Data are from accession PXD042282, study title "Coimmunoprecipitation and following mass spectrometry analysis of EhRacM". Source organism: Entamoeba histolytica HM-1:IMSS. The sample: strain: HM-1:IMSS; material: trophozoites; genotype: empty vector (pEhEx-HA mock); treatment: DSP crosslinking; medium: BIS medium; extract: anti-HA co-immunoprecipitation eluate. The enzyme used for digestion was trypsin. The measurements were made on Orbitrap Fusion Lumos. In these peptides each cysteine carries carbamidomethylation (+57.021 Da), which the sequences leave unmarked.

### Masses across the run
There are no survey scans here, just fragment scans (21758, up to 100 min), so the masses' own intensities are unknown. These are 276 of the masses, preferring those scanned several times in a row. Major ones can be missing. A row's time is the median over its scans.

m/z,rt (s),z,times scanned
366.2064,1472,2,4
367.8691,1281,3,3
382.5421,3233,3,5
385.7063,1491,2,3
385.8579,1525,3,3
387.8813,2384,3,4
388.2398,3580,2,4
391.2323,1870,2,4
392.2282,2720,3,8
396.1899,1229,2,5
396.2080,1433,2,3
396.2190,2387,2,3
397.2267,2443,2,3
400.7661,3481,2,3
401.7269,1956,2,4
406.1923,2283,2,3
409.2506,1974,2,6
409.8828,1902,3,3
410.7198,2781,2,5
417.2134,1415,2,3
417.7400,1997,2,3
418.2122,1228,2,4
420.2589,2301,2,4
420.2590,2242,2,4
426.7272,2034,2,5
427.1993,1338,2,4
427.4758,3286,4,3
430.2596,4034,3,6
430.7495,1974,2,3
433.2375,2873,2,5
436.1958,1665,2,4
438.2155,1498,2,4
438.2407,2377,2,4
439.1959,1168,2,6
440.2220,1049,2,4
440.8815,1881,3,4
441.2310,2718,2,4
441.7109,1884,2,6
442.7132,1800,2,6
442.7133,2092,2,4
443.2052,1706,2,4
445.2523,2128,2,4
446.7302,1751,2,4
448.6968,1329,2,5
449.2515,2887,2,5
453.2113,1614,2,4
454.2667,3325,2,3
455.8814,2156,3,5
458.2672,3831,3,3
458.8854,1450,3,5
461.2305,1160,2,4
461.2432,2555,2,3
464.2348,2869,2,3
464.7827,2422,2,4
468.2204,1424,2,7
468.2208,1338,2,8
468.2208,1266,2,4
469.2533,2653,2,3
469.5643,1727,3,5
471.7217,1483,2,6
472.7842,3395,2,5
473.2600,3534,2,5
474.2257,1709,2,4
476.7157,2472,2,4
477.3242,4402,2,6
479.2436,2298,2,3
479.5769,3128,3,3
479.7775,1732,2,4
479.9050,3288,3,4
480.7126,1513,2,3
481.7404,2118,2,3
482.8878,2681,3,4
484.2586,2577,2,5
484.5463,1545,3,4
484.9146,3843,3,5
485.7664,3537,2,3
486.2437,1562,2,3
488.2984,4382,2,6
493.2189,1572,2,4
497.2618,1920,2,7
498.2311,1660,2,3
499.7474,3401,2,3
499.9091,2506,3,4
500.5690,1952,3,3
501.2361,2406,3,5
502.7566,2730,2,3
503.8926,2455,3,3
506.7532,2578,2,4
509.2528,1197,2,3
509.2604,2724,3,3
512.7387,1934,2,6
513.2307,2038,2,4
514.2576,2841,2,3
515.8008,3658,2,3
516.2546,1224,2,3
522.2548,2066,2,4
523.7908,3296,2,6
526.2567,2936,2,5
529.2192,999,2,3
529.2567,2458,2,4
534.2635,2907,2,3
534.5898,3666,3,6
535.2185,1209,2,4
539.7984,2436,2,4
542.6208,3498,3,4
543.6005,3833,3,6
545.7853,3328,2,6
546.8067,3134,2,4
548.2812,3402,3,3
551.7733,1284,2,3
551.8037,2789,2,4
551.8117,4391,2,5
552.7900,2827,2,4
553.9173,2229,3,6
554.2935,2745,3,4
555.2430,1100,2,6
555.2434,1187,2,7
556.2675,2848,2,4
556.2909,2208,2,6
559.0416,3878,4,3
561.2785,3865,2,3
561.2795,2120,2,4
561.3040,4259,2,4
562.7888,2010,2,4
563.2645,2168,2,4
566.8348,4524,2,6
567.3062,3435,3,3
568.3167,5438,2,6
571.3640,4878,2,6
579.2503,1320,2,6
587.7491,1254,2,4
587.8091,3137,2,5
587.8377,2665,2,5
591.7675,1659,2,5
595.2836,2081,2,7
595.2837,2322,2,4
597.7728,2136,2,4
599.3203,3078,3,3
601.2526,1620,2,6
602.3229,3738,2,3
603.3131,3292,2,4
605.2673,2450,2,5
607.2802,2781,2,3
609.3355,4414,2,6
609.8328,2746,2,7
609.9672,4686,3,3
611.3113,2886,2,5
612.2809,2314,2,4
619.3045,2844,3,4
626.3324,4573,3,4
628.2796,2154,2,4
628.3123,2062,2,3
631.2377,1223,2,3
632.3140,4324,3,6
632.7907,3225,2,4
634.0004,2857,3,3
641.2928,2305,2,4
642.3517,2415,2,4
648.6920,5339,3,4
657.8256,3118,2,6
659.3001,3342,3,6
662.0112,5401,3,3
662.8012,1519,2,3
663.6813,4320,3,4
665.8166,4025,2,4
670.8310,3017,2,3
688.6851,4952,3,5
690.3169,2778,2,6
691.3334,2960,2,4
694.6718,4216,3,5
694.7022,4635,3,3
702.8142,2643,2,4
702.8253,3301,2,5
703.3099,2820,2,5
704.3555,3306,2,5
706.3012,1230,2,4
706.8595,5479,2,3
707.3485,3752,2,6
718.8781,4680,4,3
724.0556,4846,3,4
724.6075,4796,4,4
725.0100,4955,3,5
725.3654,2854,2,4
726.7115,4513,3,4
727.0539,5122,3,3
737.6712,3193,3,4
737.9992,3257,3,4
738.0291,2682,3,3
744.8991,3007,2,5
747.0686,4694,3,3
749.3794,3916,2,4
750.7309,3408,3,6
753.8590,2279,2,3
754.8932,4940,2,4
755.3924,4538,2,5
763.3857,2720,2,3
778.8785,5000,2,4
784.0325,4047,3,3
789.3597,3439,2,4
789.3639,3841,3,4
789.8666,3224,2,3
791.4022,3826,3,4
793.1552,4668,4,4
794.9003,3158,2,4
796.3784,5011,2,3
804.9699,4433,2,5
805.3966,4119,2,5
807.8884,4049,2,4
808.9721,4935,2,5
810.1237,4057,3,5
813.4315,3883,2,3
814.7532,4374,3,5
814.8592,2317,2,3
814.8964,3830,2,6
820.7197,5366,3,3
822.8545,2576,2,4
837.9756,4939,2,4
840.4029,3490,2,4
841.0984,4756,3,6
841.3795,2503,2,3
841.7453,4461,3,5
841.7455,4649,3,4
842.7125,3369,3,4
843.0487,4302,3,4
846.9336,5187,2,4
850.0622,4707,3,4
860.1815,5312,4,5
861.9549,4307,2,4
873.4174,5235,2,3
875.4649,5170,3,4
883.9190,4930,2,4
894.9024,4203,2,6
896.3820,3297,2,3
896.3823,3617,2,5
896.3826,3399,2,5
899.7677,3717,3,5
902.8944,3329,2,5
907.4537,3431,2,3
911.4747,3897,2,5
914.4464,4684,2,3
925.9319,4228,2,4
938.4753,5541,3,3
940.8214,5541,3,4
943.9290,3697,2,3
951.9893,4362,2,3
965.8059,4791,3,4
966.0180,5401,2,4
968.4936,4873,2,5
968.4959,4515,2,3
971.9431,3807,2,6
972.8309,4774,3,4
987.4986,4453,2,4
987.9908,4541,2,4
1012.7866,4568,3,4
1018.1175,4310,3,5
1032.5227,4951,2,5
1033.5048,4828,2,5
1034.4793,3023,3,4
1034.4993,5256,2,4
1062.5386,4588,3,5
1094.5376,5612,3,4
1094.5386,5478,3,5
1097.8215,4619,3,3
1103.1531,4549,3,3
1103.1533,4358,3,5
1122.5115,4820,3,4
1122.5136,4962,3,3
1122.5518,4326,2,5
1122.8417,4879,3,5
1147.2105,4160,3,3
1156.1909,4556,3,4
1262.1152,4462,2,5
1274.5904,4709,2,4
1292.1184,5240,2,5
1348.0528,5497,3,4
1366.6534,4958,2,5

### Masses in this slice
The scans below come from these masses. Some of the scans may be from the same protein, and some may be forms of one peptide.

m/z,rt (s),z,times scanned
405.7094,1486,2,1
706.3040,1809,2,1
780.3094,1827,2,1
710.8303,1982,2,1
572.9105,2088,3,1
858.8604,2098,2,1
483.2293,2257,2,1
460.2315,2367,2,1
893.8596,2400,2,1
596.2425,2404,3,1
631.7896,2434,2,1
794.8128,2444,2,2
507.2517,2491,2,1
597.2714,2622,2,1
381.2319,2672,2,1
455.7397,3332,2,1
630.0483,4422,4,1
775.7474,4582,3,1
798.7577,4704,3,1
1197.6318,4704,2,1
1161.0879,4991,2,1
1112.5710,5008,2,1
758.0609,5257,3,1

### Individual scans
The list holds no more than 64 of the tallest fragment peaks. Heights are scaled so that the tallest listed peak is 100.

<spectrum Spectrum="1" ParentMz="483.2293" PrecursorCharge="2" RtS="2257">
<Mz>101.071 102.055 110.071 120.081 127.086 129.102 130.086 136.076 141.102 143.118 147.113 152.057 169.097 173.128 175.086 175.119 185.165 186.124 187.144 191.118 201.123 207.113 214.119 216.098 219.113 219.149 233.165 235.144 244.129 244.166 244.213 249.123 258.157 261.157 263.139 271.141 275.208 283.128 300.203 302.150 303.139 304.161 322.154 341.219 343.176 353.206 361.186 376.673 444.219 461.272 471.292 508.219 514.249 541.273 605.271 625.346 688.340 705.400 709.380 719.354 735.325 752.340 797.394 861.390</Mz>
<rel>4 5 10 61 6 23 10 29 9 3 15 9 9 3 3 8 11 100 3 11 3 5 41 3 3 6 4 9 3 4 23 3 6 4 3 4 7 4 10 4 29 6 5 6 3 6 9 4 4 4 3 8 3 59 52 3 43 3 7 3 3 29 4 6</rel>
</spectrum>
Marked peaks: {"y1": 175.119, "y2": 322.154, "y4": 508.219, "y5": 605.271, "y5++": 303.139, "y6": 752.340, "y6++": 376.673, "b2": 214.119, "b3": 361.186, "y2-CH4SO": 258.157, "y4-CH4SO": 444.219, "y5-CH4SO": 541.273, "y5-CH4SO++": 271.141, "y6-CH4SO": 688.340, "b3-H2O": 343.176, "a2": 186.124, "int(FPG)": 302.150, "immonium E": 102.055, "immonium F": 120.081}
Top hit: NVFPGEM(ox)R
Chance of being right: 99%

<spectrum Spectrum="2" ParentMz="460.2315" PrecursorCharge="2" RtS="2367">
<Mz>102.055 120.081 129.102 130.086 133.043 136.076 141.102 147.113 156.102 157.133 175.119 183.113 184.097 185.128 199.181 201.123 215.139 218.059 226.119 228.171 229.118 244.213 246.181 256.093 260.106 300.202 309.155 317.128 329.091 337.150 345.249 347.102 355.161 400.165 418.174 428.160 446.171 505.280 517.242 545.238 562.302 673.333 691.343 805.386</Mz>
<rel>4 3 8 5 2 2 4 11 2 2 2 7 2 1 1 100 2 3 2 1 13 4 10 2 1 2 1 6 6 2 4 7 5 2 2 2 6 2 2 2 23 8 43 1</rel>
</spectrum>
Marked peaks: {"y1": 147.113, "y2": 246.181, "y3": 345.249, "y4": 505.280, "y5": 562.302, "y6": 691.343, "b2": 229.118, "y1-H2O": 129.102, "y1-NH3": 130.086, "y2-H2O": 228.171, "y6-H2O": 673.333, "a2": 201.123, "int(GC)": 218.059, "int(CV)": 260.106, "int(GCV)": 317.128, "int(EGC-H2O)": 329.091, "int(EGC)": 347.102, "int(EGCV)": 446.171, "immonium E": 102.055, "immonium C(cam)": 133.043}
Top hit: DLEGCVVK
Chance of being right: 99%

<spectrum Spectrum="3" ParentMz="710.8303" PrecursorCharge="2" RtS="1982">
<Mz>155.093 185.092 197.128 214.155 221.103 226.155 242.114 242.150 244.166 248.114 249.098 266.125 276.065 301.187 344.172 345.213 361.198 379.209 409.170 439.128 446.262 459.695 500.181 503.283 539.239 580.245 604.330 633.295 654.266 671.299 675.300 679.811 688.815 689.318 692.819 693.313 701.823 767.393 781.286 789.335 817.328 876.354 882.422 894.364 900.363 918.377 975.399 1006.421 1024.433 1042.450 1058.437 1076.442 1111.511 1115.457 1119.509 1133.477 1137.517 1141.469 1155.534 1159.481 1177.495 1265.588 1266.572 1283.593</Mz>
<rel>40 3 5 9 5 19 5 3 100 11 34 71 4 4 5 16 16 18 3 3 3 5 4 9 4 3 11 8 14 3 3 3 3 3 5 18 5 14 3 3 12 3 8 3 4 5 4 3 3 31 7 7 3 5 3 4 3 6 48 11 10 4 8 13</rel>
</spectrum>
Marked peaks: {"y2": 244.166, "y3": 345.213, "y4": 446.262, "y5": 503.283, "y6": 604.330, "y7": 767.393, "y8": 882.422, "y9": 1042.450, "y10": 1155.534, "y11": 1283.593, "b2": 266.125, "b3": 379.209, "b4": 539.239, "b5": 654.266, "b6": 817.328, "b6++": 409.170, "b7": 918.377, "b7++": 459.695, "b8": 975.399, "b9": 1076.442, "b10": 1177.495, "y2-H2O": 226.155, "y9-H2O": 1024.433, "y10-H2O": 1137.517, "y11-H2O": 1265.588, "y11-NH3": 1266.572, "y11-H2O++": 633.295, "b2-H2O": 248.114, "b2-NH3": 249.098, "b3-H2O": 361.198, "b7-H2O": 900.363, "b9-H2O": 1058.437, "b10-H2O": 1159.481, "b10-H2O++": 580.245, "a6": 789.335, "precursor-H2O++": 701.823, "int(QI-CO)": 214.155, "int(QI)": 242.150, "int(CD)": 276.065, "int(CDY)": 439.128}
Top hit: HQICDYTGTTPK
Chance of being right: 99%

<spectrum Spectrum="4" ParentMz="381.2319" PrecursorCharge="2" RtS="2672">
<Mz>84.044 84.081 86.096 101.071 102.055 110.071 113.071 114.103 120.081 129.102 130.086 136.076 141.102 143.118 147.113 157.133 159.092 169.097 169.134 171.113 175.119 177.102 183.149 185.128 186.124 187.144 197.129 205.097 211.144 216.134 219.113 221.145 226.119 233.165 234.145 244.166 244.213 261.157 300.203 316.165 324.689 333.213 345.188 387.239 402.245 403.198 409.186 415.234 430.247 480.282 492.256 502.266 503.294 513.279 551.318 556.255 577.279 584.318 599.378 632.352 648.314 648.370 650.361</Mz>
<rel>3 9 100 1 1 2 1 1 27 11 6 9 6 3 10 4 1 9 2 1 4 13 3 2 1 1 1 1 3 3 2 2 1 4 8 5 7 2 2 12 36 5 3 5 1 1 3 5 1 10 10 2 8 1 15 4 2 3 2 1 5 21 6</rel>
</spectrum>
Marked peaks: {"y1": 147.113, "y2": 234.145, "y3": 333.213, "y4": 480.282, "y5": 551.318, "y6": 648.370, "y6++": 324.689, "b2": 211.144, "y1-H2O": 129.102, "y1-NH3": 130.086, "y2-H2O": 216.134, "a2": 183.149, "int(PA-CO)": 141.102, "int(PA)": 169.097, "int(AF)": 219.113, "int(PAF)": 316.165, "int(PAFV)": 415.234, "int(PAFVS)": 502.266, "immonium K-NH3": 84.081, "immonium L/I": 86.096, "immonium F": 120.081}
Top hit: IPAFVSK
Chance of being right: 99%

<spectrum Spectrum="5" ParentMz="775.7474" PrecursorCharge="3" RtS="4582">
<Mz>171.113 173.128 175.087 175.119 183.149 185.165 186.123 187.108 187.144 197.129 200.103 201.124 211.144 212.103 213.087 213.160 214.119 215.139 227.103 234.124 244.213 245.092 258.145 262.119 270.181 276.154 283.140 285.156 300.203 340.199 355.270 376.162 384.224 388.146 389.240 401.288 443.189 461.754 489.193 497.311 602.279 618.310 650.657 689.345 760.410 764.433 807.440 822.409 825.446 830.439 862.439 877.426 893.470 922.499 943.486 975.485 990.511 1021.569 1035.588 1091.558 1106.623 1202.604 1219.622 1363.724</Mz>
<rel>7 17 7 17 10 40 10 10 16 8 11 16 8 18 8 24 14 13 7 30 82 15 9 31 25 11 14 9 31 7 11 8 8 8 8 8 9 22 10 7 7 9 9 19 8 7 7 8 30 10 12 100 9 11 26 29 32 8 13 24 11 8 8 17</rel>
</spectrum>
Marked peaks: {"y2": 276.154, "y3": 389.240, "y5": 618.310, "y6": 689.345, "y8": 877.426, "y9": 990.511, "y10": 1091.558, "y11": 1219.622, "b2": 213.160, "b3": 270.181, "b5": 497.311, "b8": 825.446, "b9": 922.499, "b10": 1035.588, "b11": 1106.623, "y2-H2O": 258.145, "b8-H2O": 807.440, "a2": 185.165, "int(GIN)": 285.156, "int(GINV)": 384.224, "int(SAND)": 388.146, "int(NVND)": 443.189}
Top hit: VIGINVNDPLAQTITSANDIEK
Chance of being right: 99%
Probable second peptide in the scan: NFNPEGM(ox)GVGGLDKEFTDILR [z=3] - y1 175.119, b2 262.119, b3 376.162, y3 401.288, y6 764.433, y7 893.470, y8 1021.569, y12 1363.724

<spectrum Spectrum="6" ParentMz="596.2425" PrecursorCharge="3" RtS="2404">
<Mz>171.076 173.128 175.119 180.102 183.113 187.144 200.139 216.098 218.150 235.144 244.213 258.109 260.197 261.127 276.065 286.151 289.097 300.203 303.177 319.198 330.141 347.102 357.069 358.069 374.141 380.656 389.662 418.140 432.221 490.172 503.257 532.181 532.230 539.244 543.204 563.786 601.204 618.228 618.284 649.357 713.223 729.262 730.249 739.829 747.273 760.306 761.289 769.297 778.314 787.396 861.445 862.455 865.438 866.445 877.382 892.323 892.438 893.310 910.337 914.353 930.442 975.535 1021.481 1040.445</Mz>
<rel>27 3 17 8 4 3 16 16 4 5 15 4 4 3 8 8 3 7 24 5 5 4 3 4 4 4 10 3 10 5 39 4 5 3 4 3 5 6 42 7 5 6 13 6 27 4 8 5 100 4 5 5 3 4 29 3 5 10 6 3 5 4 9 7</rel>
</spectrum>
Marked peaks: {"y1": 175.119, "y2": 303.177, "y3": 432.221, "y4": 503.257, "y5": 618.284, "y6": 778.314, "y6++": 389.662, "y7": 877.382, "y8": 1040.445, "b2": 216.098, "b3": 330.141, "b4": 490.172, "b5": 618.228, "b6": 747.273, "b7": 910.337, "y2-NH3": 286.151, "y6-H2O": 760.306, "y6-NH3": 761.289, "y6-H2O++": 380.656, "b5-NH3": 601.204, "b6-H2O": 729.262, "b6-NH3": 730.249, "b7-H2O": 892.323, "b7-NH3": 893.310, "int(QE)": 258.109, "int(CD)": 276.065, "int(CQ)": 289.097, "int(CDA)": 347.102, "int(CQE)": 418.140, "int(NCQE)": 532.181}
Top hit: TNNCQEYVCDAEQR
Chance of being right: 99%

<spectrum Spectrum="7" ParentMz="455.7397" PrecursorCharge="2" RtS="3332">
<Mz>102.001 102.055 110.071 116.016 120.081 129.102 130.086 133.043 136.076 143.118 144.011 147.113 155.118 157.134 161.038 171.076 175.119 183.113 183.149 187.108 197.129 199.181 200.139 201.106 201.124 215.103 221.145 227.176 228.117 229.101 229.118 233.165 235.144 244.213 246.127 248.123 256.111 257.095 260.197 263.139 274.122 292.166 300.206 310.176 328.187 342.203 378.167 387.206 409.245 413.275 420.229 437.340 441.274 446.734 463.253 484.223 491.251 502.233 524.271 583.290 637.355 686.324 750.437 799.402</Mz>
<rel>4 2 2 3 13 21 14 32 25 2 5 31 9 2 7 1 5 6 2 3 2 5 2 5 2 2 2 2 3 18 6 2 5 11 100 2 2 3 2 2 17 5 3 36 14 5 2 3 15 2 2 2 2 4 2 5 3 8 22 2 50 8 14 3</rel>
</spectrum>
Marked peaks: {"y1": 147.113, "y2": 310.176, "y3": 409.245, "y4": 524.271, "y5": 637.355, "y6": 750.437, "b2": 274.122, "b3": 387.206, "b4": 502.233, "y1-H2O": 129.102, "y1-NH3": 130.086, "y2-H2O": 292.166, "b2-H2O": 256.111, "b4-H2O": 484.223, "b5-H2O": 583.290, "a1": 133.043, "a2": 246.127, "precursor-H2O++": 446.734, "int(DV-CO)": 187.108, "int(LL-CO)": 199.181, "int(LD-CO)": 201.124, "int(DV)": 215.103, "int(LL)": 227.176, "int(LD)": 229.118, "int(VY-CO)": 235.144, "int(VY)": 263.139, "int(LDV)": 328.187, "int(LLD)": 342.203, "int(DVY)": 378.167, "int(LLDV)": 441.274, "int(LDVY)": 491.251, "immonium Y": 136.076}
Top hit: CLLDVYK
Chance of being right: 99%

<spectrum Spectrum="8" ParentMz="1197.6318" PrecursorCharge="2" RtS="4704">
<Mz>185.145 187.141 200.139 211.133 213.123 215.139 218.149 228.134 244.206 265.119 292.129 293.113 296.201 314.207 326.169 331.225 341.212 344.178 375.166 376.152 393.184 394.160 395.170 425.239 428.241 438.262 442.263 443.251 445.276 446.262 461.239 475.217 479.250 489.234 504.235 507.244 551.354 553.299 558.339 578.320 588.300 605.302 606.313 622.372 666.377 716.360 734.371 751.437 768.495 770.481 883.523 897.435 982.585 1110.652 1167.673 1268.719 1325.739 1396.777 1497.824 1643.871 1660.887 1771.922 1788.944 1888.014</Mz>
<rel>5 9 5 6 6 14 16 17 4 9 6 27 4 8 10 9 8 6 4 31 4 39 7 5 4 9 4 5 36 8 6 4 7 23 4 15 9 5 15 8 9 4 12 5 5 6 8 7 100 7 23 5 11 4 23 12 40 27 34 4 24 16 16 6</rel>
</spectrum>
Marked peaks: {"y2": 218.149, "y4": 445.276, "y7": 768.495, "y8": 883.523, "y9": 982.585, "y10": 1110.652, "y11": 1167.673, "y12": 1268.719, "y13": 1325.739, "y14": 1396.777, "y15": 1497.824, "y16": 1660.887, "y17": 1788.944, "y18": 1888.014, "b2": 293.113, "b3": 394.160, "b4": 507.244, "b5": 606.313, "b6": 734.371, "b7": 897.435, "y2-H2O": 200.139, "y3-NH3": 314.207, "y16-NH3": 1643.871, "y17-NH3": 1771.922, "b3-H2O": 376.152, "b4-H2O": 489.234, "b5-H2O": 588.300, "b6-H2O": 716.360, "a2": 265.119, "a4": 479.250, "a5": 578.320, "int(TL)": 215.139, "int(VQ)": 228.134, "int(QY)": 292.129, "int(DPL)": 326.169, "int(VDPL)": 425.239, "int(TLVQ)": 442.263, "int(ETLV)": 443.251, "int(PLINI)": 551.354}
Top hit: YETLVQYTAGTGQVDPLINIAK
Chance of being right: 99%

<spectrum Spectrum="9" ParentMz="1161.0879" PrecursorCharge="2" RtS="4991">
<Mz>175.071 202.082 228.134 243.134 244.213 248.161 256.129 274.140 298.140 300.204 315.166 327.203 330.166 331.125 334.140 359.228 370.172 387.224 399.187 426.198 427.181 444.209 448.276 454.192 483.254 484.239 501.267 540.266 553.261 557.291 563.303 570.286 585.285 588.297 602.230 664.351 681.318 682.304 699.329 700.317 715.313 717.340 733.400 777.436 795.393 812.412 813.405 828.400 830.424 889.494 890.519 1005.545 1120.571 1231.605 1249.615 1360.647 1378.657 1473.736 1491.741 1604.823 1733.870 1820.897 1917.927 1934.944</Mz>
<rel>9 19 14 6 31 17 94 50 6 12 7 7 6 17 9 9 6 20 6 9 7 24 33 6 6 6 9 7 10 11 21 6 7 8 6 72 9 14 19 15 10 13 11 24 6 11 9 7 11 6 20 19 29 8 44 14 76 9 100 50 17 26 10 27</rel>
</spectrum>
Marked peaks: {"y2": 248.161, "y4": 448.276, "y5": 563.303, "y6": 664.351, "y7": 777.436, "y8": 890.519, "y9": 1005.545, "y10": 1120.571, "y11": 1249.615, "y12": 1378.657, "y13": 1491.741, "y14": 1604.823, "y15": 1733.870, "y16": 1820.897, "y17": 1934.944, "b2": 175.071, "b3": 274.140, "b4": 387.224, "b5": 501.267, "b6": 588.297, "b7": 717.340, "b8": 830.424, "y11-H2O": 1231.605, "y12-H2O": 1360.647, "y12-NH3++": 681.318, "y13-H2O": 1473.736, "y17-NH3": 1917.927, "b3-H2O": 256.129, "b5-H2O": 483.254, "b5-NH3": 484.239, "b6-H2O": 570.286, "b7-H2O": 699.329, "b7-NH3": 700.317, "b8-H2O": 812.412, "b8-NH3": 813.405, "a4": 359.228, "int(NS)": 202.082, "int(IN)": 228.134, "int(EI)": 243.134, "int(INS)": 315.166, "int(VIN)": 327.203, "int(SEI)": 330.166, "int(NSE)": 331.125, "int(INSE)": 444.209}
Top hit: SSVINSEILEEDDLITDSLTK
Chance of being right: 99%

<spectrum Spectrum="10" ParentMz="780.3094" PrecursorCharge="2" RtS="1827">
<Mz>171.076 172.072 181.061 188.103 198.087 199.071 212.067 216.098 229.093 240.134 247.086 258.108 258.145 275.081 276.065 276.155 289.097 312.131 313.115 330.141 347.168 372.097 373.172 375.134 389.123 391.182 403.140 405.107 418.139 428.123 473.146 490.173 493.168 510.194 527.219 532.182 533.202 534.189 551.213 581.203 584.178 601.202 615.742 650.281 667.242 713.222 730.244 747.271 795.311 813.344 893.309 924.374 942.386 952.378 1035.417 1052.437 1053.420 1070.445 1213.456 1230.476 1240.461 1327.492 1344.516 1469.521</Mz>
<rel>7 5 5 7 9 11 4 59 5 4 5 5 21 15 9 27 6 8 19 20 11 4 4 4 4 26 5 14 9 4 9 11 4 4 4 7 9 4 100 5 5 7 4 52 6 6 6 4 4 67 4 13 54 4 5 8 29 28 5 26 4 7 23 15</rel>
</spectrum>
Marked peaks: {"y2": 276.155, "y3": 391.182, "y4": 551.213, "y5": 650.281, "y6": 813.344, "y7": 942.386, "y8": 1070.445, "y9": 1230.476, "y9++": 615.742, "y10": 1344.516, "b2": 216.098, "b3": 330.141, "b4": 490.173, "b6": 747.271, "y2-H2O": 258.145, "y3-H2O": 373.172, "y4-H2O": 533.202, "y4-NH3": 534.189, "y7-H2O": 924.374, "y8-H2O": 1052.437, "y8-NH3": 1053.420, "y9-NH3": 1213.456, "y10-NH3": 1327.492, "b2-H2O": 198.087, "b2-NH3": 199.071, "b3-H2O": 312.131, "b3-NH3": 313.115, "b4-NH3": 473.146, "b5-NH3": 601.202, "b6-NH3": 730.244, "b7-NH3": 893.309, "a2": 188.103, "int(NN)": 229.093, "int(NC-CO)": 247.086, "int(QE)": 258.108, "int(NC)": 275.081, "int(CD)": 276.065, "int(CQ)": 289.097, "int(VCD)": 375.134, "int(NNC)": 389.123, "int(NCQ)": 403.140, "int(CDE)": 405.107, "int(CQE)": 418.139, "int(NCQE)": 532.182, "int(CQEY)": 581.203}
Top hit: TNNCQEYVCDEK
Chance of being right: 99%

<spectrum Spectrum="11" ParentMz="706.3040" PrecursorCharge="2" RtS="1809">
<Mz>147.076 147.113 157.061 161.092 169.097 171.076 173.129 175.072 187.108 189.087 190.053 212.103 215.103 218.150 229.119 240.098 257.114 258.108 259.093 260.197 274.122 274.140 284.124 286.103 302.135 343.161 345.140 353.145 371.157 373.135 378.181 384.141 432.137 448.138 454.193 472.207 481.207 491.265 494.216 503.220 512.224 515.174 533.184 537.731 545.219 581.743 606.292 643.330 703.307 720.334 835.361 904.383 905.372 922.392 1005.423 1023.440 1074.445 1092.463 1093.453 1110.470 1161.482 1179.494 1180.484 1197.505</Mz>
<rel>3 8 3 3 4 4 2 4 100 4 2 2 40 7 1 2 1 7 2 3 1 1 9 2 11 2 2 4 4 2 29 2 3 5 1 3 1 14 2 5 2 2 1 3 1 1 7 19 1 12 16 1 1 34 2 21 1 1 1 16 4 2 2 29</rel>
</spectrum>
Marked peaks: {"y1": 147.113, "y2": 218.150, "y3": 378.181, "y4": 491.265, "y5": 606.292, "y6": 720.334, "y7": 835.361, "y8": 922.392, "y9": 1023.440, "y9++": 512.224, "y10": 1110.470, "y11": 1197.505, "b2": 215.103, "b3": 302.135, "y6-NH3": 703.307, "y8-H2O": 904.383, "y8-NH3": 905.372, "y9-H2O": 1005.423, "y9-H2O++": 503.220, "y10-H2O": 1092.463, "y10-NH3": 1093.453, "y11-H2O": 1179.494, "y11-NH3": 1180.484, "b3-H2O": 284.124, "b4-H2O": 371.157, "b5-H2O": 472.207, "a2": 187.108, "a3": 274.140, "int(SS-CO)": 147.076, "int(SS-H2O)": 157.061, "int(ST-CO)": 161.092, "int(ST-H2O)": 171.076, "int(SS)": 175.072, "int(ST)": 189.087, "int(DI)": 229.119, "int(IC)": 274.122, "int(NDI)": 343.161, "int(SDND)": 432.137}
Top hit: DVSSTSDNDICAK
Chance of being right: 99%

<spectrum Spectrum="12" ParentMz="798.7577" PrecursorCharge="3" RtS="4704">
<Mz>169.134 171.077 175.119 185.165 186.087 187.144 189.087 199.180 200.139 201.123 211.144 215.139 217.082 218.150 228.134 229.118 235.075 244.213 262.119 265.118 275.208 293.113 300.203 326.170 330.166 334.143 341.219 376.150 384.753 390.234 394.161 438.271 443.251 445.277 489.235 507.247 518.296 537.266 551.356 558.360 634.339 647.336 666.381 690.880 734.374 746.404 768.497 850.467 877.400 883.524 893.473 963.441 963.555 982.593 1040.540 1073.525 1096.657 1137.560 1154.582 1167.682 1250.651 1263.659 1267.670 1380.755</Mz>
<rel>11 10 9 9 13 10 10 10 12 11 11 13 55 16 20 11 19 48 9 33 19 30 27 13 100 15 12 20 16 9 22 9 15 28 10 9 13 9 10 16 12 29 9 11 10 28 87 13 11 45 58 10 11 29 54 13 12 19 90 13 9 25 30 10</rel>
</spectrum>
The same neutral mass as scan 8, at another charge and at about the same time. The peaks in common include that scan's b4, b6, y2, y4, y7, y8, y9 and y11.
Marked peaks: {"y2": 218.150, "y4": 445.277, "y5": 558.360, "y7": 768.497, "y7++": 384.753, "y8": 883.524, "y9": 982.593, "y11": 1167.682, "b2": 293.113, "b3": 394.161, "b4": 507.247, "b6": 734.374, "y2-H2O": 200.139, "y2-NH3": 201.123, "b3-H2O": 376.150, "b4-H2O": 489.235, "a2": 265.118, "int(DPL)": 326.170, "int(LVQ)": 341.219, "int(PLIN)": 438.271, "int(ETLV)": 443.251, "int(PLINI)": 551.356}
Top hit: YETLVQYTAGTGQVDPLINIAK
Chance of being right: 99%
Probable second peptide in the scan: M(ox)SVGNELSIENLFK [z=2] - b2 235.075, b3 334.143, y7 850.467, y8 963.555, y11 1263.659

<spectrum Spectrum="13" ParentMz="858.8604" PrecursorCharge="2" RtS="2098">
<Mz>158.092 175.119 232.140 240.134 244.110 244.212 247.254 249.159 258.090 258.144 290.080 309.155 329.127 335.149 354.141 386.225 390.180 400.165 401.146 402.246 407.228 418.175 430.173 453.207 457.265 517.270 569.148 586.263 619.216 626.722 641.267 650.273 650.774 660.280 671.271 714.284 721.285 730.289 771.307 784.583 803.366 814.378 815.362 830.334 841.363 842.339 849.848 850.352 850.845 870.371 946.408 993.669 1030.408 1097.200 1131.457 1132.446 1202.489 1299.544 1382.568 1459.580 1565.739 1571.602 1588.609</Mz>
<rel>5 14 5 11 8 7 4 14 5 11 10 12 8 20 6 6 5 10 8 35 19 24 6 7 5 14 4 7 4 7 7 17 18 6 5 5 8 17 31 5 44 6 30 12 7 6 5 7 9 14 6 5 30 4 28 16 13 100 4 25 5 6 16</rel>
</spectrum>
Marked peaks: {"y1": 175.119, "y2": 335.149, "y5": 714.284, "y6": 771.307, "y7": 870.371, "y8": 1030.408, "y9": 1131.457, "y10": 1202.489, "y11": 1299.544, "y11++": 650.273, "y12": 1459.580, "y12++": 730.289, "y13": 1588.609, "b2": 258.144, "b3": 418.175, "b5": 586.263, "b8": 946.408, "b12": 1382.568, "y1-NH3": 158.092, "y11-H2O++": 641.267, "y12-H2O++": 721.285, "y13-NH3": 1571.602, "b2-H2O": 240.134, "b3-H2O": 400.165, "b3-NH3": 401.146, "a3": 390.180, "precursor-H2O++": 849.848, "precursor-NH3++": 850.352, "int(CP)": 258.090, "int(EC)": 290.080, "int(CPA)": 329.127, "int(CPAT)": 430.173, "y11++ 13C": 650.774}
Top hit: KECPATCVGSYECR
Chance of being right: 99%

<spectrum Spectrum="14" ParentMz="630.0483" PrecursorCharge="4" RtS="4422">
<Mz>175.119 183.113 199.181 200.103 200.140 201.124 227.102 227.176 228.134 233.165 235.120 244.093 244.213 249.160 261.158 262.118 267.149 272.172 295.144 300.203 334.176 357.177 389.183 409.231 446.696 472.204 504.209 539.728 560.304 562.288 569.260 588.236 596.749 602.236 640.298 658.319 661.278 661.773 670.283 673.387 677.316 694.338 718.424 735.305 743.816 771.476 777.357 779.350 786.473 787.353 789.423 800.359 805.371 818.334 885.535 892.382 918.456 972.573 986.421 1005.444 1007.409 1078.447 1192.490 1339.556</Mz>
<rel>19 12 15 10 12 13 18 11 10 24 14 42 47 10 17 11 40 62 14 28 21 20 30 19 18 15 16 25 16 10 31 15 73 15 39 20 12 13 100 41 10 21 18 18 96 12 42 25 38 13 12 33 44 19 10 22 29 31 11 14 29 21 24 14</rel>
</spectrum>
Marked peaks: {"y1": 175.119, "y2": 272.172, "y3": 409.231, "y4": 569.260, "y5": 640.298, "y6": 777.357, "y6++": 389.183, "y7": 892.382, "y7++": 446.696, "y8": 1007.409, "y8++": 504.209, "y9": 1078.447, "y9++": 539.728, "y10": 1192.490, "y10++": 596.749, "y11": 1339.556, "y11++": 670.283, "y12++": 743.816, "y13++": 800.359, "b3": 334.176, "b5": 562.288, "b6": 677.316, "b7": 805.371, "b8": 918.456, "y10-NH3++": 588.236, "y11-H2O++": 661.278, "y11-NH3++": 661.773, "y12-NH3++": 735.305, "int(LL-CO)": 199.181, "int(LL)": 227.176, "int(LF-CO)": 233.165, "int(HP)": 235.120, "int(DQ)": 244.093, "int(LF)": 261.158, "int(FN)": 262.118, "int(FF-CO)": 267.149, "int(FF)": 295.144, "int(DQL)": 357.177, "int(LDDQ)": 472.204}
Top hit: LGYLDDQLLFFNADDHACHPR
Chance of being right: 99%

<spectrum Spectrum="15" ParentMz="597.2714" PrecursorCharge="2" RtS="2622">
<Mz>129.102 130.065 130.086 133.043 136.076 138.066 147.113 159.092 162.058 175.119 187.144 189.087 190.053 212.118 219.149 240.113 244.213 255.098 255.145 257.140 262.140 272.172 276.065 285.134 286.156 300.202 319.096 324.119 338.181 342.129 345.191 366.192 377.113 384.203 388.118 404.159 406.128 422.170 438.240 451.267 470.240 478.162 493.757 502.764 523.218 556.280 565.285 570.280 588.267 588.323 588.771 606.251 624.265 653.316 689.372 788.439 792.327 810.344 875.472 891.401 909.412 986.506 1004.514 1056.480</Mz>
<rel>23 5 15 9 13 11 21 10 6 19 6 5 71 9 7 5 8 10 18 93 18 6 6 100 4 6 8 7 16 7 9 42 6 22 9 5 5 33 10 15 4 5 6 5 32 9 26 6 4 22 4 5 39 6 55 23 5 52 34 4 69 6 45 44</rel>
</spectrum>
Marked peaks: {"y1": 147.113, "y2": 262.140, "y3": 422.170, "y4": 523.218, "y5": 624.265, "y6": 810.344, "y7": 909.412, "y8": 1056.480, "b2": 285.134, "b3": 384.203, "b4": 570.280, "y1-H2O": 129.102, "y1-NH3": 130.086, "y3-H2O": 404.159, "y5-H2O": 606.251, "y6-H2O": 792.327, "y7-H2O": 891.401, "b3-H2O": 366.192, "b5-H2O": 653.316, "a2": 257.140, "precursor-H2O++": 588.267, "int(CD)": 276.065, "int(VW)": 286.156, "int(TCD)": 377.113, "int(TTCD)": 478.162, "immonium C(cam)": 133.043, "immonium W": 159.092, "precursor-H2O++ 13C": 588.771}
Top hit: HFVWTTCDK
Chance of being right: 90%

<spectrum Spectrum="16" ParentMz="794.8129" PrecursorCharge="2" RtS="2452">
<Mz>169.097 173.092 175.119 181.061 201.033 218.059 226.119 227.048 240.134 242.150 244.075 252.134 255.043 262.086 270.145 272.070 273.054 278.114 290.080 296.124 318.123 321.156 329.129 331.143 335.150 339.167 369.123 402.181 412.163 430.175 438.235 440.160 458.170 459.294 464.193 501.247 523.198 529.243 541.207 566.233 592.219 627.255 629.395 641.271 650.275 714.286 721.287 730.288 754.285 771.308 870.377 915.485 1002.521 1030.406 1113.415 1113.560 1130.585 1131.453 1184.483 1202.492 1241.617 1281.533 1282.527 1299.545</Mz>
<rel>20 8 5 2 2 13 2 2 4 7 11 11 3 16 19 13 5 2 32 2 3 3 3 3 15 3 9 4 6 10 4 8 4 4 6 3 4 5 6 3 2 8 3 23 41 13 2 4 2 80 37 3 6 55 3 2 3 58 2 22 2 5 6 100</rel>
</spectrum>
Compared with scan 13, the neutral mass is about 128.10 Da lighter. Recurring here: that scan's y6, y7, y8, y9, y10, y11, y11++ and y12++. Shifted by that mass: scan 13's b3 to 290.080 (b2 here), b5 to 458.170 (b4 here).
Marked peaks: {"y1": 175.119, "y2": 335.150, "y3": 464.193, "y4": 627.255, "y5": 714.286, "y6": 771.308, "y7": 870.377, "y8": 1030.406, "y9": 1131.453, "y9++": 566.233, "y10": 1202.492, "y11": 1299.545, "y11++": 650.275, "y12++": 730.288, "b2": 290.080, "b4": 458.170, "y2-NH3": 318.123, "y6-NH3": 754.285, "y10-H2O": 1184.483, "y11-H2O": 1281.533, "y11-NH3": 1282.527, "y11-H2O++": 641.271, "y12-H2O++": 721.287, "b2-H2O": 272.070, "b3-H2O": 369.123, "b4-H2O": 440.160, "b5-H2O": 541.207, "a2": 262.086, "a4": 430.175, "int(PA)": 169.097, "int(AT)": 173.092, "int(PAT-H2O)": 252.134, "int(PAT)": 270.145, "int(CPA)": 329.129, "int(PATCV)": 529.243}
Top hit: ECPATCVGSYECR
Chance of being right: 99%
Probable second peptide in the scan: GCIQQSNGDGIALQK [z=2] - b2 218.059, b3 331.143, y4 459.294, y6 629.395, y9 915.485, y10 1002.521, y11 1130.585

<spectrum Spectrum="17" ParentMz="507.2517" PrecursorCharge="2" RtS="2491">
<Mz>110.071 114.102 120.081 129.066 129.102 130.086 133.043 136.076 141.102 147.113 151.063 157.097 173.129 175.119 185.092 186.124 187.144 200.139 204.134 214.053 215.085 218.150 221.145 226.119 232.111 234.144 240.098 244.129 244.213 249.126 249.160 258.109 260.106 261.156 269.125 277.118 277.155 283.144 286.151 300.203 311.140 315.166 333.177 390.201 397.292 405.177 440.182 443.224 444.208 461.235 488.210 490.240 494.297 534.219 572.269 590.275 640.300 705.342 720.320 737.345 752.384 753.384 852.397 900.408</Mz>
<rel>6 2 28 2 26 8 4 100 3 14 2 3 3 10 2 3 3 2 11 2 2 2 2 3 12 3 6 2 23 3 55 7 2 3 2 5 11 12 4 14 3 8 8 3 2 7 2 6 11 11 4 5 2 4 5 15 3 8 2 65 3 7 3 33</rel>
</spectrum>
Marked peaks: {"y1": 147.113, "y2": 204.134, "y3": 333.177, "y4": 461.235, "y5": 590.275, "y6": 737.345, "y7": 900.408, "b2": 277.155, "y1-H2O": 129.102, "y1-NH3": 130.086, "y2-H2O": 186.124, "y3-H2O": 315.166, "y4-H2O": 443.224, "y4-NH3": 444.208, "y5-H2O": 572.269, "y6-NH3": 720.320, "a2": 249.160, "int(EQ-H2O)": 240.098, "int(FE-CO)": 249.126, "int(EQ)": 258.109, "int(FE)": 277.118, "int(YF-CO)": 283.144, "int(YF)": 311.140, "int(FEQ)": 405.177, "int(YFE)": 440.182, "int(FEQE)": 534.219, "immonium F": 120.081, "immonium Y": 136.076}
Top hit: IYFEQEGK
Chance of being right: 99%

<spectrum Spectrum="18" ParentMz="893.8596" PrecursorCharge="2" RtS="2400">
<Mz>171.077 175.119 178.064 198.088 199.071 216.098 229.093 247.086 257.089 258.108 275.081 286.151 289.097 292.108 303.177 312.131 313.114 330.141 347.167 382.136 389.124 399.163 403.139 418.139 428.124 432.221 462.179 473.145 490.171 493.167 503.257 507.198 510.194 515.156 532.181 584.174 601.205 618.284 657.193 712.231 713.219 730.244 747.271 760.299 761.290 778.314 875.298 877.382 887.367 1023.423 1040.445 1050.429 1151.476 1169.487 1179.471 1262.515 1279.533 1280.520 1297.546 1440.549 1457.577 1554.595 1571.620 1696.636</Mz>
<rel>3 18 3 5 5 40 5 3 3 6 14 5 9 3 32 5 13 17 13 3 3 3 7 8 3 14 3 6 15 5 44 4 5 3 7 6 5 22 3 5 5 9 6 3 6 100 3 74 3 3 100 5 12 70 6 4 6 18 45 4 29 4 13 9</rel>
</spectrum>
The same neutral mass as scan 6, in a different charge state and at about the same time. Recurring here: that scan's y1, y2, y3, y4, y5, y6, y7 and y8.
Marked peaks: {"y1": 175.119, "y2": 303.177, "y3": 432.221, "y4": 503.257, "y5": 618.284, "y6": 778.314, "y7": 877.382, "y8": 1040.445, "y9": 1169.487, "y10": 1297.546, "y11": 1457.577, "y12": 1571.620, "b2": 216.098, "b3": 330.141, "b4": 490.171, "b6": 747.271, "y2-NH3": 286.151, "y6-H2O": 760.299, "y6-NH3": 761.290, "y8-NH3": 1023.423, "y9-H2O": 1151.476, "y10-H2O": 1279.533, "y10-NH3": 1280.520, "y11-NH3": 1440.549, "y12-NH3": 1554.595, "b2-H2O": 198.088, "b2-NH3": 199.071, "b3-H2O": 312.131, "b3-NH3": 313.114, "b4-NH3": 473.145, "b5-NH3": 601.205, "b6-NH3": 730.244, "a4": 462.179, "int(NN)": 229.093, "int(NC-CO)": 247.086, "int(QE)": 258.108, "int(NC)": 275.081, "int(CQ)": 289.097, "int(NNC)": 389.124, "int(NCQ)": 403.139, "int(CQE)": 418.139, "int(NCQE)": 532.181}
Top hit: TNNCQEYVCDAEQR
Chance of being right: 99%

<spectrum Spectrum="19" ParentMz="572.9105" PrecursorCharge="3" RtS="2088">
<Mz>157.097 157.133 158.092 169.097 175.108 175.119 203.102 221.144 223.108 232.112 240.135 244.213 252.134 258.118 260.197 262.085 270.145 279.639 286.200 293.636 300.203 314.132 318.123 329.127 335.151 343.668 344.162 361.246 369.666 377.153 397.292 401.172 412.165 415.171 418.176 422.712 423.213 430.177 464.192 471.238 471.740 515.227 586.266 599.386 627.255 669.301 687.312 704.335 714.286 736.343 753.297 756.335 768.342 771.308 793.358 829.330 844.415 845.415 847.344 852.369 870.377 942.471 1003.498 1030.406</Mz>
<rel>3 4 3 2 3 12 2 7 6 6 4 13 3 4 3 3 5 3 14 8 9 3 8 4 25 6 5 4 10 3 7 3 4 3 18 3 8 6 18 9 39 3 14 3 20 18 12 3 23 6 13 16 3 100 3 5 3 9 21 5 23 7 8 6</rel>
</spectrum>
The same neutral mass as scan 13, at another charge and at about the same time. Recurring here: scan 13's b3, b5, y1, y2, y5, y6, y7 and y8.
Marked peaks: {"y1": 175.119, "y2": 335.151, "y3": 464.192, "y4": 627.255, "y4++": 314.132, "y5": 714.286, "y6": 771.308, "y7": 870.377, "y8": 1030.406, "b3": 418.176, "b4": 515.227, "b4++": 258.118, "b5": 586.266, "b5++": 293.636, "b6": 687.312, "b6++": 344.162, "b7": 847.344, "y1-NH3": 158.092, "y2-NH3": 318.123, "y6-H2O": 753.297, "y6-H2O++": 377.153, "y7-H2O": 852.369, "b2-H2O": 240.135, "b6-H2O": 669.301, "b7-H2O": 829.330, "b7-H2O++": 415.171, "int(VG)": 157.097, "int(PA)": 169.097, "int(PAT-H2O)": 252.134, "int(TC)": 262.085, "int(PAT)": 270.145, "int(CPA)": 329.127, "int(CPAT)": 430.177}
Top hit: KECPATCVGSYECR
Chance of being right: 99%

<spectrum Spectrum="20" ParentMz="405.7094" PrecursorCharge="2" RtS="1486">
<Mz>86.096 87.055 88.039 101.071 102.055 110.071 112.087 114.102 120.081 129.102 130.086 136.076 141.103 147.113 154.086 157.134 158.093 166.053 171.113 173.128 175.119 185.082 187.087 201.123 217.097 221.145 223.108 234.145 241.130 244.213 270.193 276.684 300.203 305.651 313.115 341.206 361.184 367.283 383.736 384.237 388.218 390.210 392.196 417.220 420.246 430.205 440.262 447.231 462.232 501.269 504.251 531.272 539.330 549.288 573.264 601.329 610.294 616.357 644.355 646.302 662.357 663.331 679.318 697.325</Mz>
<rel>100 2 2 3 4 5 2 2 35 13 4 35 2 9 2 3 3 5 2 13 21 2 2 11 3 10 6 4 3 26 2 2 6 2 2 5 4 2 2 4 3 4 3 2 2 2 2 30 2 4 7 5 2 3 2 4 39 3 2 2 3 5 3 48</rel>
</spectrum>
Marked peaks: {"y1": 175.119, "y4": 390.210, "y5": 447.231, "y6": 610.294, "y6++": 305.651, "y7": 697.325, "b2": 201.123, "y1-NH3": 158.093, "y5-NH3": 430.205, "y7-H2O": 679.318, "a2": 173.128, "immonium L/I": 86.096, "immonium R-NH3": 112.087, "immonium Y": 136.076}
Top hit: ISYGGGTR
Chance of being right: 99%

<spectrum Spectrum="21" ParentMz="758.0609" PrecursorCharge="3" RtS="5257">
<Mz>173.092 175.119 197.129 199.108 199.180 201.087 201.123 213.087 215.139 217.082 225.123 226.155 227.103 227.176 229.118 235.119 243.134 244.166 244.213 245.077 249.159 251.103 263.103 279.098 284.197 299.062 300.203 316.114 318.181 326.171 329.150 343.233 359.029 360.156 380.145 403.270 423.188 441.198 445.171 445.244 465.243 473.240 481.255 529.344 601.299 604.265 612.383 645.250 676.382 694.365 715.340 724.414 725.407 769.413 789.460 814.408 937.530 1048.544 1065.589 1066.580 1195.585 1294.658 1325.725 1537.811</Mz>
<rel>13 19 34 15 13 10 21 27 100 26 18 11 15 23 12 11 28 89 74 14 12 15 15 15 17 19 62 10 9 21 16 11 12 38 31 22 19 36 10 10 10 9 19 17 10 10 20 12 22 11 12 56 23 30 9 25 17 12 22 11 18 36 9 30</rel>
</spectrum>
Marked peaks: {"y2": 244.166, "y3": 343.233, "y6": 724.414, "y8": 937.530, "y9": 1065.589, "y11": 1325.725, "y13": 1537.811, "y13++": 769.413, "b2": 243.134, "y2-H2O": 226.155, "y9-NH3": 1048.544, "b2-H2O": 225.123, "b3-H2O": 326.171, "b4-H2O": 441.198, "b5-H2O": 604.265, "b7-H2O": 814.408, "a2": 215.139, "int(PDF)": 360.156, "int(TDY)": 380.145, "int(IPDF)": 473.240, "int(VPHF)": 481.255, "int(PDFLQ)": 601.299, "int(PDFLQN)": 715.340}
Top hit: ELTDYIPDFLQNVPHFVPK
Chance of being right: 90%

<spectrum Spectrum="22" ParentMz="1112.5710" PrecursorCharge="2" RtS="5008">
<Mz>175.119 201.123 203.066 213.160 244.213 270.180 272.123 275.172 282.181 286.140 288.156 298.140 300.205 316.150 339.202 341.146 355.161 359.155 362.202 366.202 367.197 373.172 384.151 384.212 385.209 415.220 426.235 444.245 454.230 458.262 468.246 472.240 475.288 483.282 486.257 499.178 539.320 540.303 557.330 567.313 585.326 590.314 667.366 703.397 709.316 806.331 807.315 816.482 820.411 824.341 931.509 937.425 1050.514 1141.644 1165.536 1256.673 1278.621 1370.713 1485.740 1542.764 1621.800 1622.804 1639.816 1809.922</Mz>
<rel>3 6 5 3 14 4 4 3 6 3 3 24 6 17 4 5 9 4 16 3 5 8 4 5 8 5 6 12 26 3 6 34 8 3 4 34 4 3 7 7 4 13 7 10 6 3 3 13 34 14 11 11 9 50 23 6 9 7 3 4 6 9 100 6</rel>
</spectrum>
Marked peaks: {"y2": 275.172, "y3": 362.202, "y4": 475.288, "y5": 590.314, "y6": 703.397, "y7": 816.482, "y8": 931.509, "y10": 1141.644, "y11": 1256.673, "y12": 1370.713, "y13": 1485.740, "y14": 1542.764, "y15": 1639.816, "y15++": 820.411, "y17": 1809.922, "b2": 203.066, "b3": 316.150, "b4": 415.220, "b5": 472.240, "b6": 585.326, "y4-NH3": 458.262, "y15-H2O": 1621.800, "y15-NH3": 1622.804, "b3-H2O": 298.140, "b5-H2O": 454.230, "b6-H2O": 567.313, "a3": 288.156, "a5": 444.245, "a6": 557.330, "int(SI)": 201.123, "int(IV)": 213.160, "int(IVG)": 270.180, "int(PGDN)": 384.151, "int(PGDND)": 499.178, "int(PIDIID)": 667.366}
Top hit: DSIVGIPGDNDPIDIIDISQK
Chance of being right: 99%

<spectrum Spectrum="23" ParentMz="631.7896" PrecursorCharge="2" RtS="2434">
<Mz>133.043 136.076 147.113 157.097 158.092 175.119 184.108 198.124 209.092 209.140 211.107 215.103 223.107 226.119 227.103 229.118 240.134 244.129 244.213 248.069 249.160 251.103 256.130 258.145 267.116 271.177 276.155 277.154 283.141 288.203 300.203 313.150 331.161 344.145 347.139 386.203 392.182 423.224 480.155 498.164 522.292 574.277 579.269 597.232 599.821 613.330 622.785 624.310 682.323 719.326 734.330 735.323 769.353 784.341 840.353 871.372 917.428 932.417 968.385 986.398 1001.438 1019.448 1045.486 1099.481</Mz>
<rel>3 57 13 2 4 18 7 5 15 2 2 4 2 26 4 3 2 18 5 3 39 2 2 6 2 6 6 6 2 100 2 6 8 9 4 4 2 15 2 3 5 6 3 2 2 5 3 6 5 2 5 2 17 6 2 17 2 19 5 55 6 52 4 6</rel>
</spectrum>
Marked peaks: {"y1": 147.113, "y2": 276.155, "y3": 423.224, "y4": 522.292, "y5": 682.323, "y6": 769.353, "y7": 932.417, "y8": 1019.448, "y9++": 574.277, "b2": 244.129, "b3": 331.161, "b7": 840.353, "y2-H2O": 258.145, "y8-H2O": 1001.438, "b2-H2O": 226.119, "b2-NH3": 227.103, "b3-H2O": 313.150, "precursor-H2O++": 622.785, "int(SY-CO)": 223.107, "int(SC)": 248.069, "int(SY)": 251.103, "int(SCV)": 347.139, "int(SYSC)": 498.164, "immonium C(cam)": 133.043, "immonium Y": 136.076}
Top hit: DKSYSCVFEK
Chance of being right: 99%
Probable second peptide in the scan: YIDSCSNFTR [z=2] - y1 175.119, b2 277.154, b3 392.182, y5 624.310, y6 784.341, y7 871.372, y8 986.398, y9 1099.481

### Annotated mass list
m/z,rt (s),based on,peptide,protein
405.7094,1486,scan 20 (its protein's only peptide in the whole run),ISYGGGTR,VWFA domain-containing protein (C4LWJ1) (rests on one peptide)
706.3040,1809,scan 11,DVSSTSDNDICAK,a variant or close relative of hgl1
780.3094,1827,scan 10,TNNCQEYVCDEK,a variant or close relative of hgl1
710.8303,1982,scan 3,HQICDYTGTTPK,a variant or close relative of hgl1
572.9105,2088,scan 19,KECPATCVGSYECR,a variant or close relative of hgl1
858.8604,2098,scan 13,KECPATCVGSYECR,a variant or close relative of hgl1
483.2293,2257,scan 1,NVFPGEM(ox)R,"GPI-anchor transamidase, putative (C4LUZ2)"
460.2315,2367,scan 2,DLEGCVVK,a variant or close relative of hgl1
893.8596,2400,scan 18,TNNCQEYVCDAEQR,a variant or close relative of hgl1
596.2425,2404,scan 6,TNNCQEYVCDAEQR,a variant or close relative of hgl1
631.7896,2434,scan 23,DKSYSCVFEK,a variant or close relative of hgl1
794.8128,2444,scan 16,ECPATCVGSYECR,a variant or close relative of hgl1
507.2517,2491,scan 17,IYFEQEGK,inorganic diphosphatase (C4M982)
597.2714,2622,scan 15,HFVWTTCDK,a variant or close relative of hgl1
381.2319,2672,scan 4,IPAFVSK,inorganic diphosphatase (C4M982)
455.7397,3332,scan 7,CLLDVYK,a variant or close relative of hgl1
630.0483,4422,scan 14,LGYLDDQLLFFNADDHACHPR,"GPI-anchor transamidase, putative (C4LUZ2)"
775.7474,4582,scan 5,VIGINVNDPLAQTITSANDIEK,inorganic diphosphatase (C4M982)
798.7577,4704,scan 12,YETLVQYTAGTGQVDPLINIAK,a variant or close relative of hgl1
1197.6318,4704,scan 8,YETLVQYTAGTGQVDPLINIAK,a variant or close relative of hgl1
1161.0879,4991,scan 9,SSVINSEILEEDDLITDSLTK,Exocyst subunit Exo70 family protein (C4LW49)
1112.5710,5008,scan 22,DSIVGIPGDNDPIDIIDISQK,inorganic diphosphatase (C4M982)
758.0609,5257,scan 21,ELTDYIPDFLQNVPHFVPK,Exocyst subunit Exo70 family protein (C4LW49)

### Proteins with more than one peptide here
- Scans 1 and 14: 2 peptides of GPI-anchor transamidase, putative (EHI_092280, C4LUZ2). These scans cover residues 51-79 of its 299 residues.
- Scans 2, 3, 6, 7, 8, 10, 11, 12, 13, 15, 16, 18, 19 and 23: 11 peptides of Galactose/N-acetyl-D-galactosamine lectin heavy subunit 1 (hgl1, P32022) or of its close relatives.
- Scans 4, 5, 17 and 22: 4 peptides of inorganic diphosphatase (EHI_124880, C4M982). These scans cover residues 28-35, 43-49, 113-133 and 161-182 of its 244 residues.
- Scans 9 and 21: 2 peptides of Exocyst subunit Exo70 family protein (EHI_142040, C4LW49). These scans cover residues 26-46 and 694-712 of its 765 residues.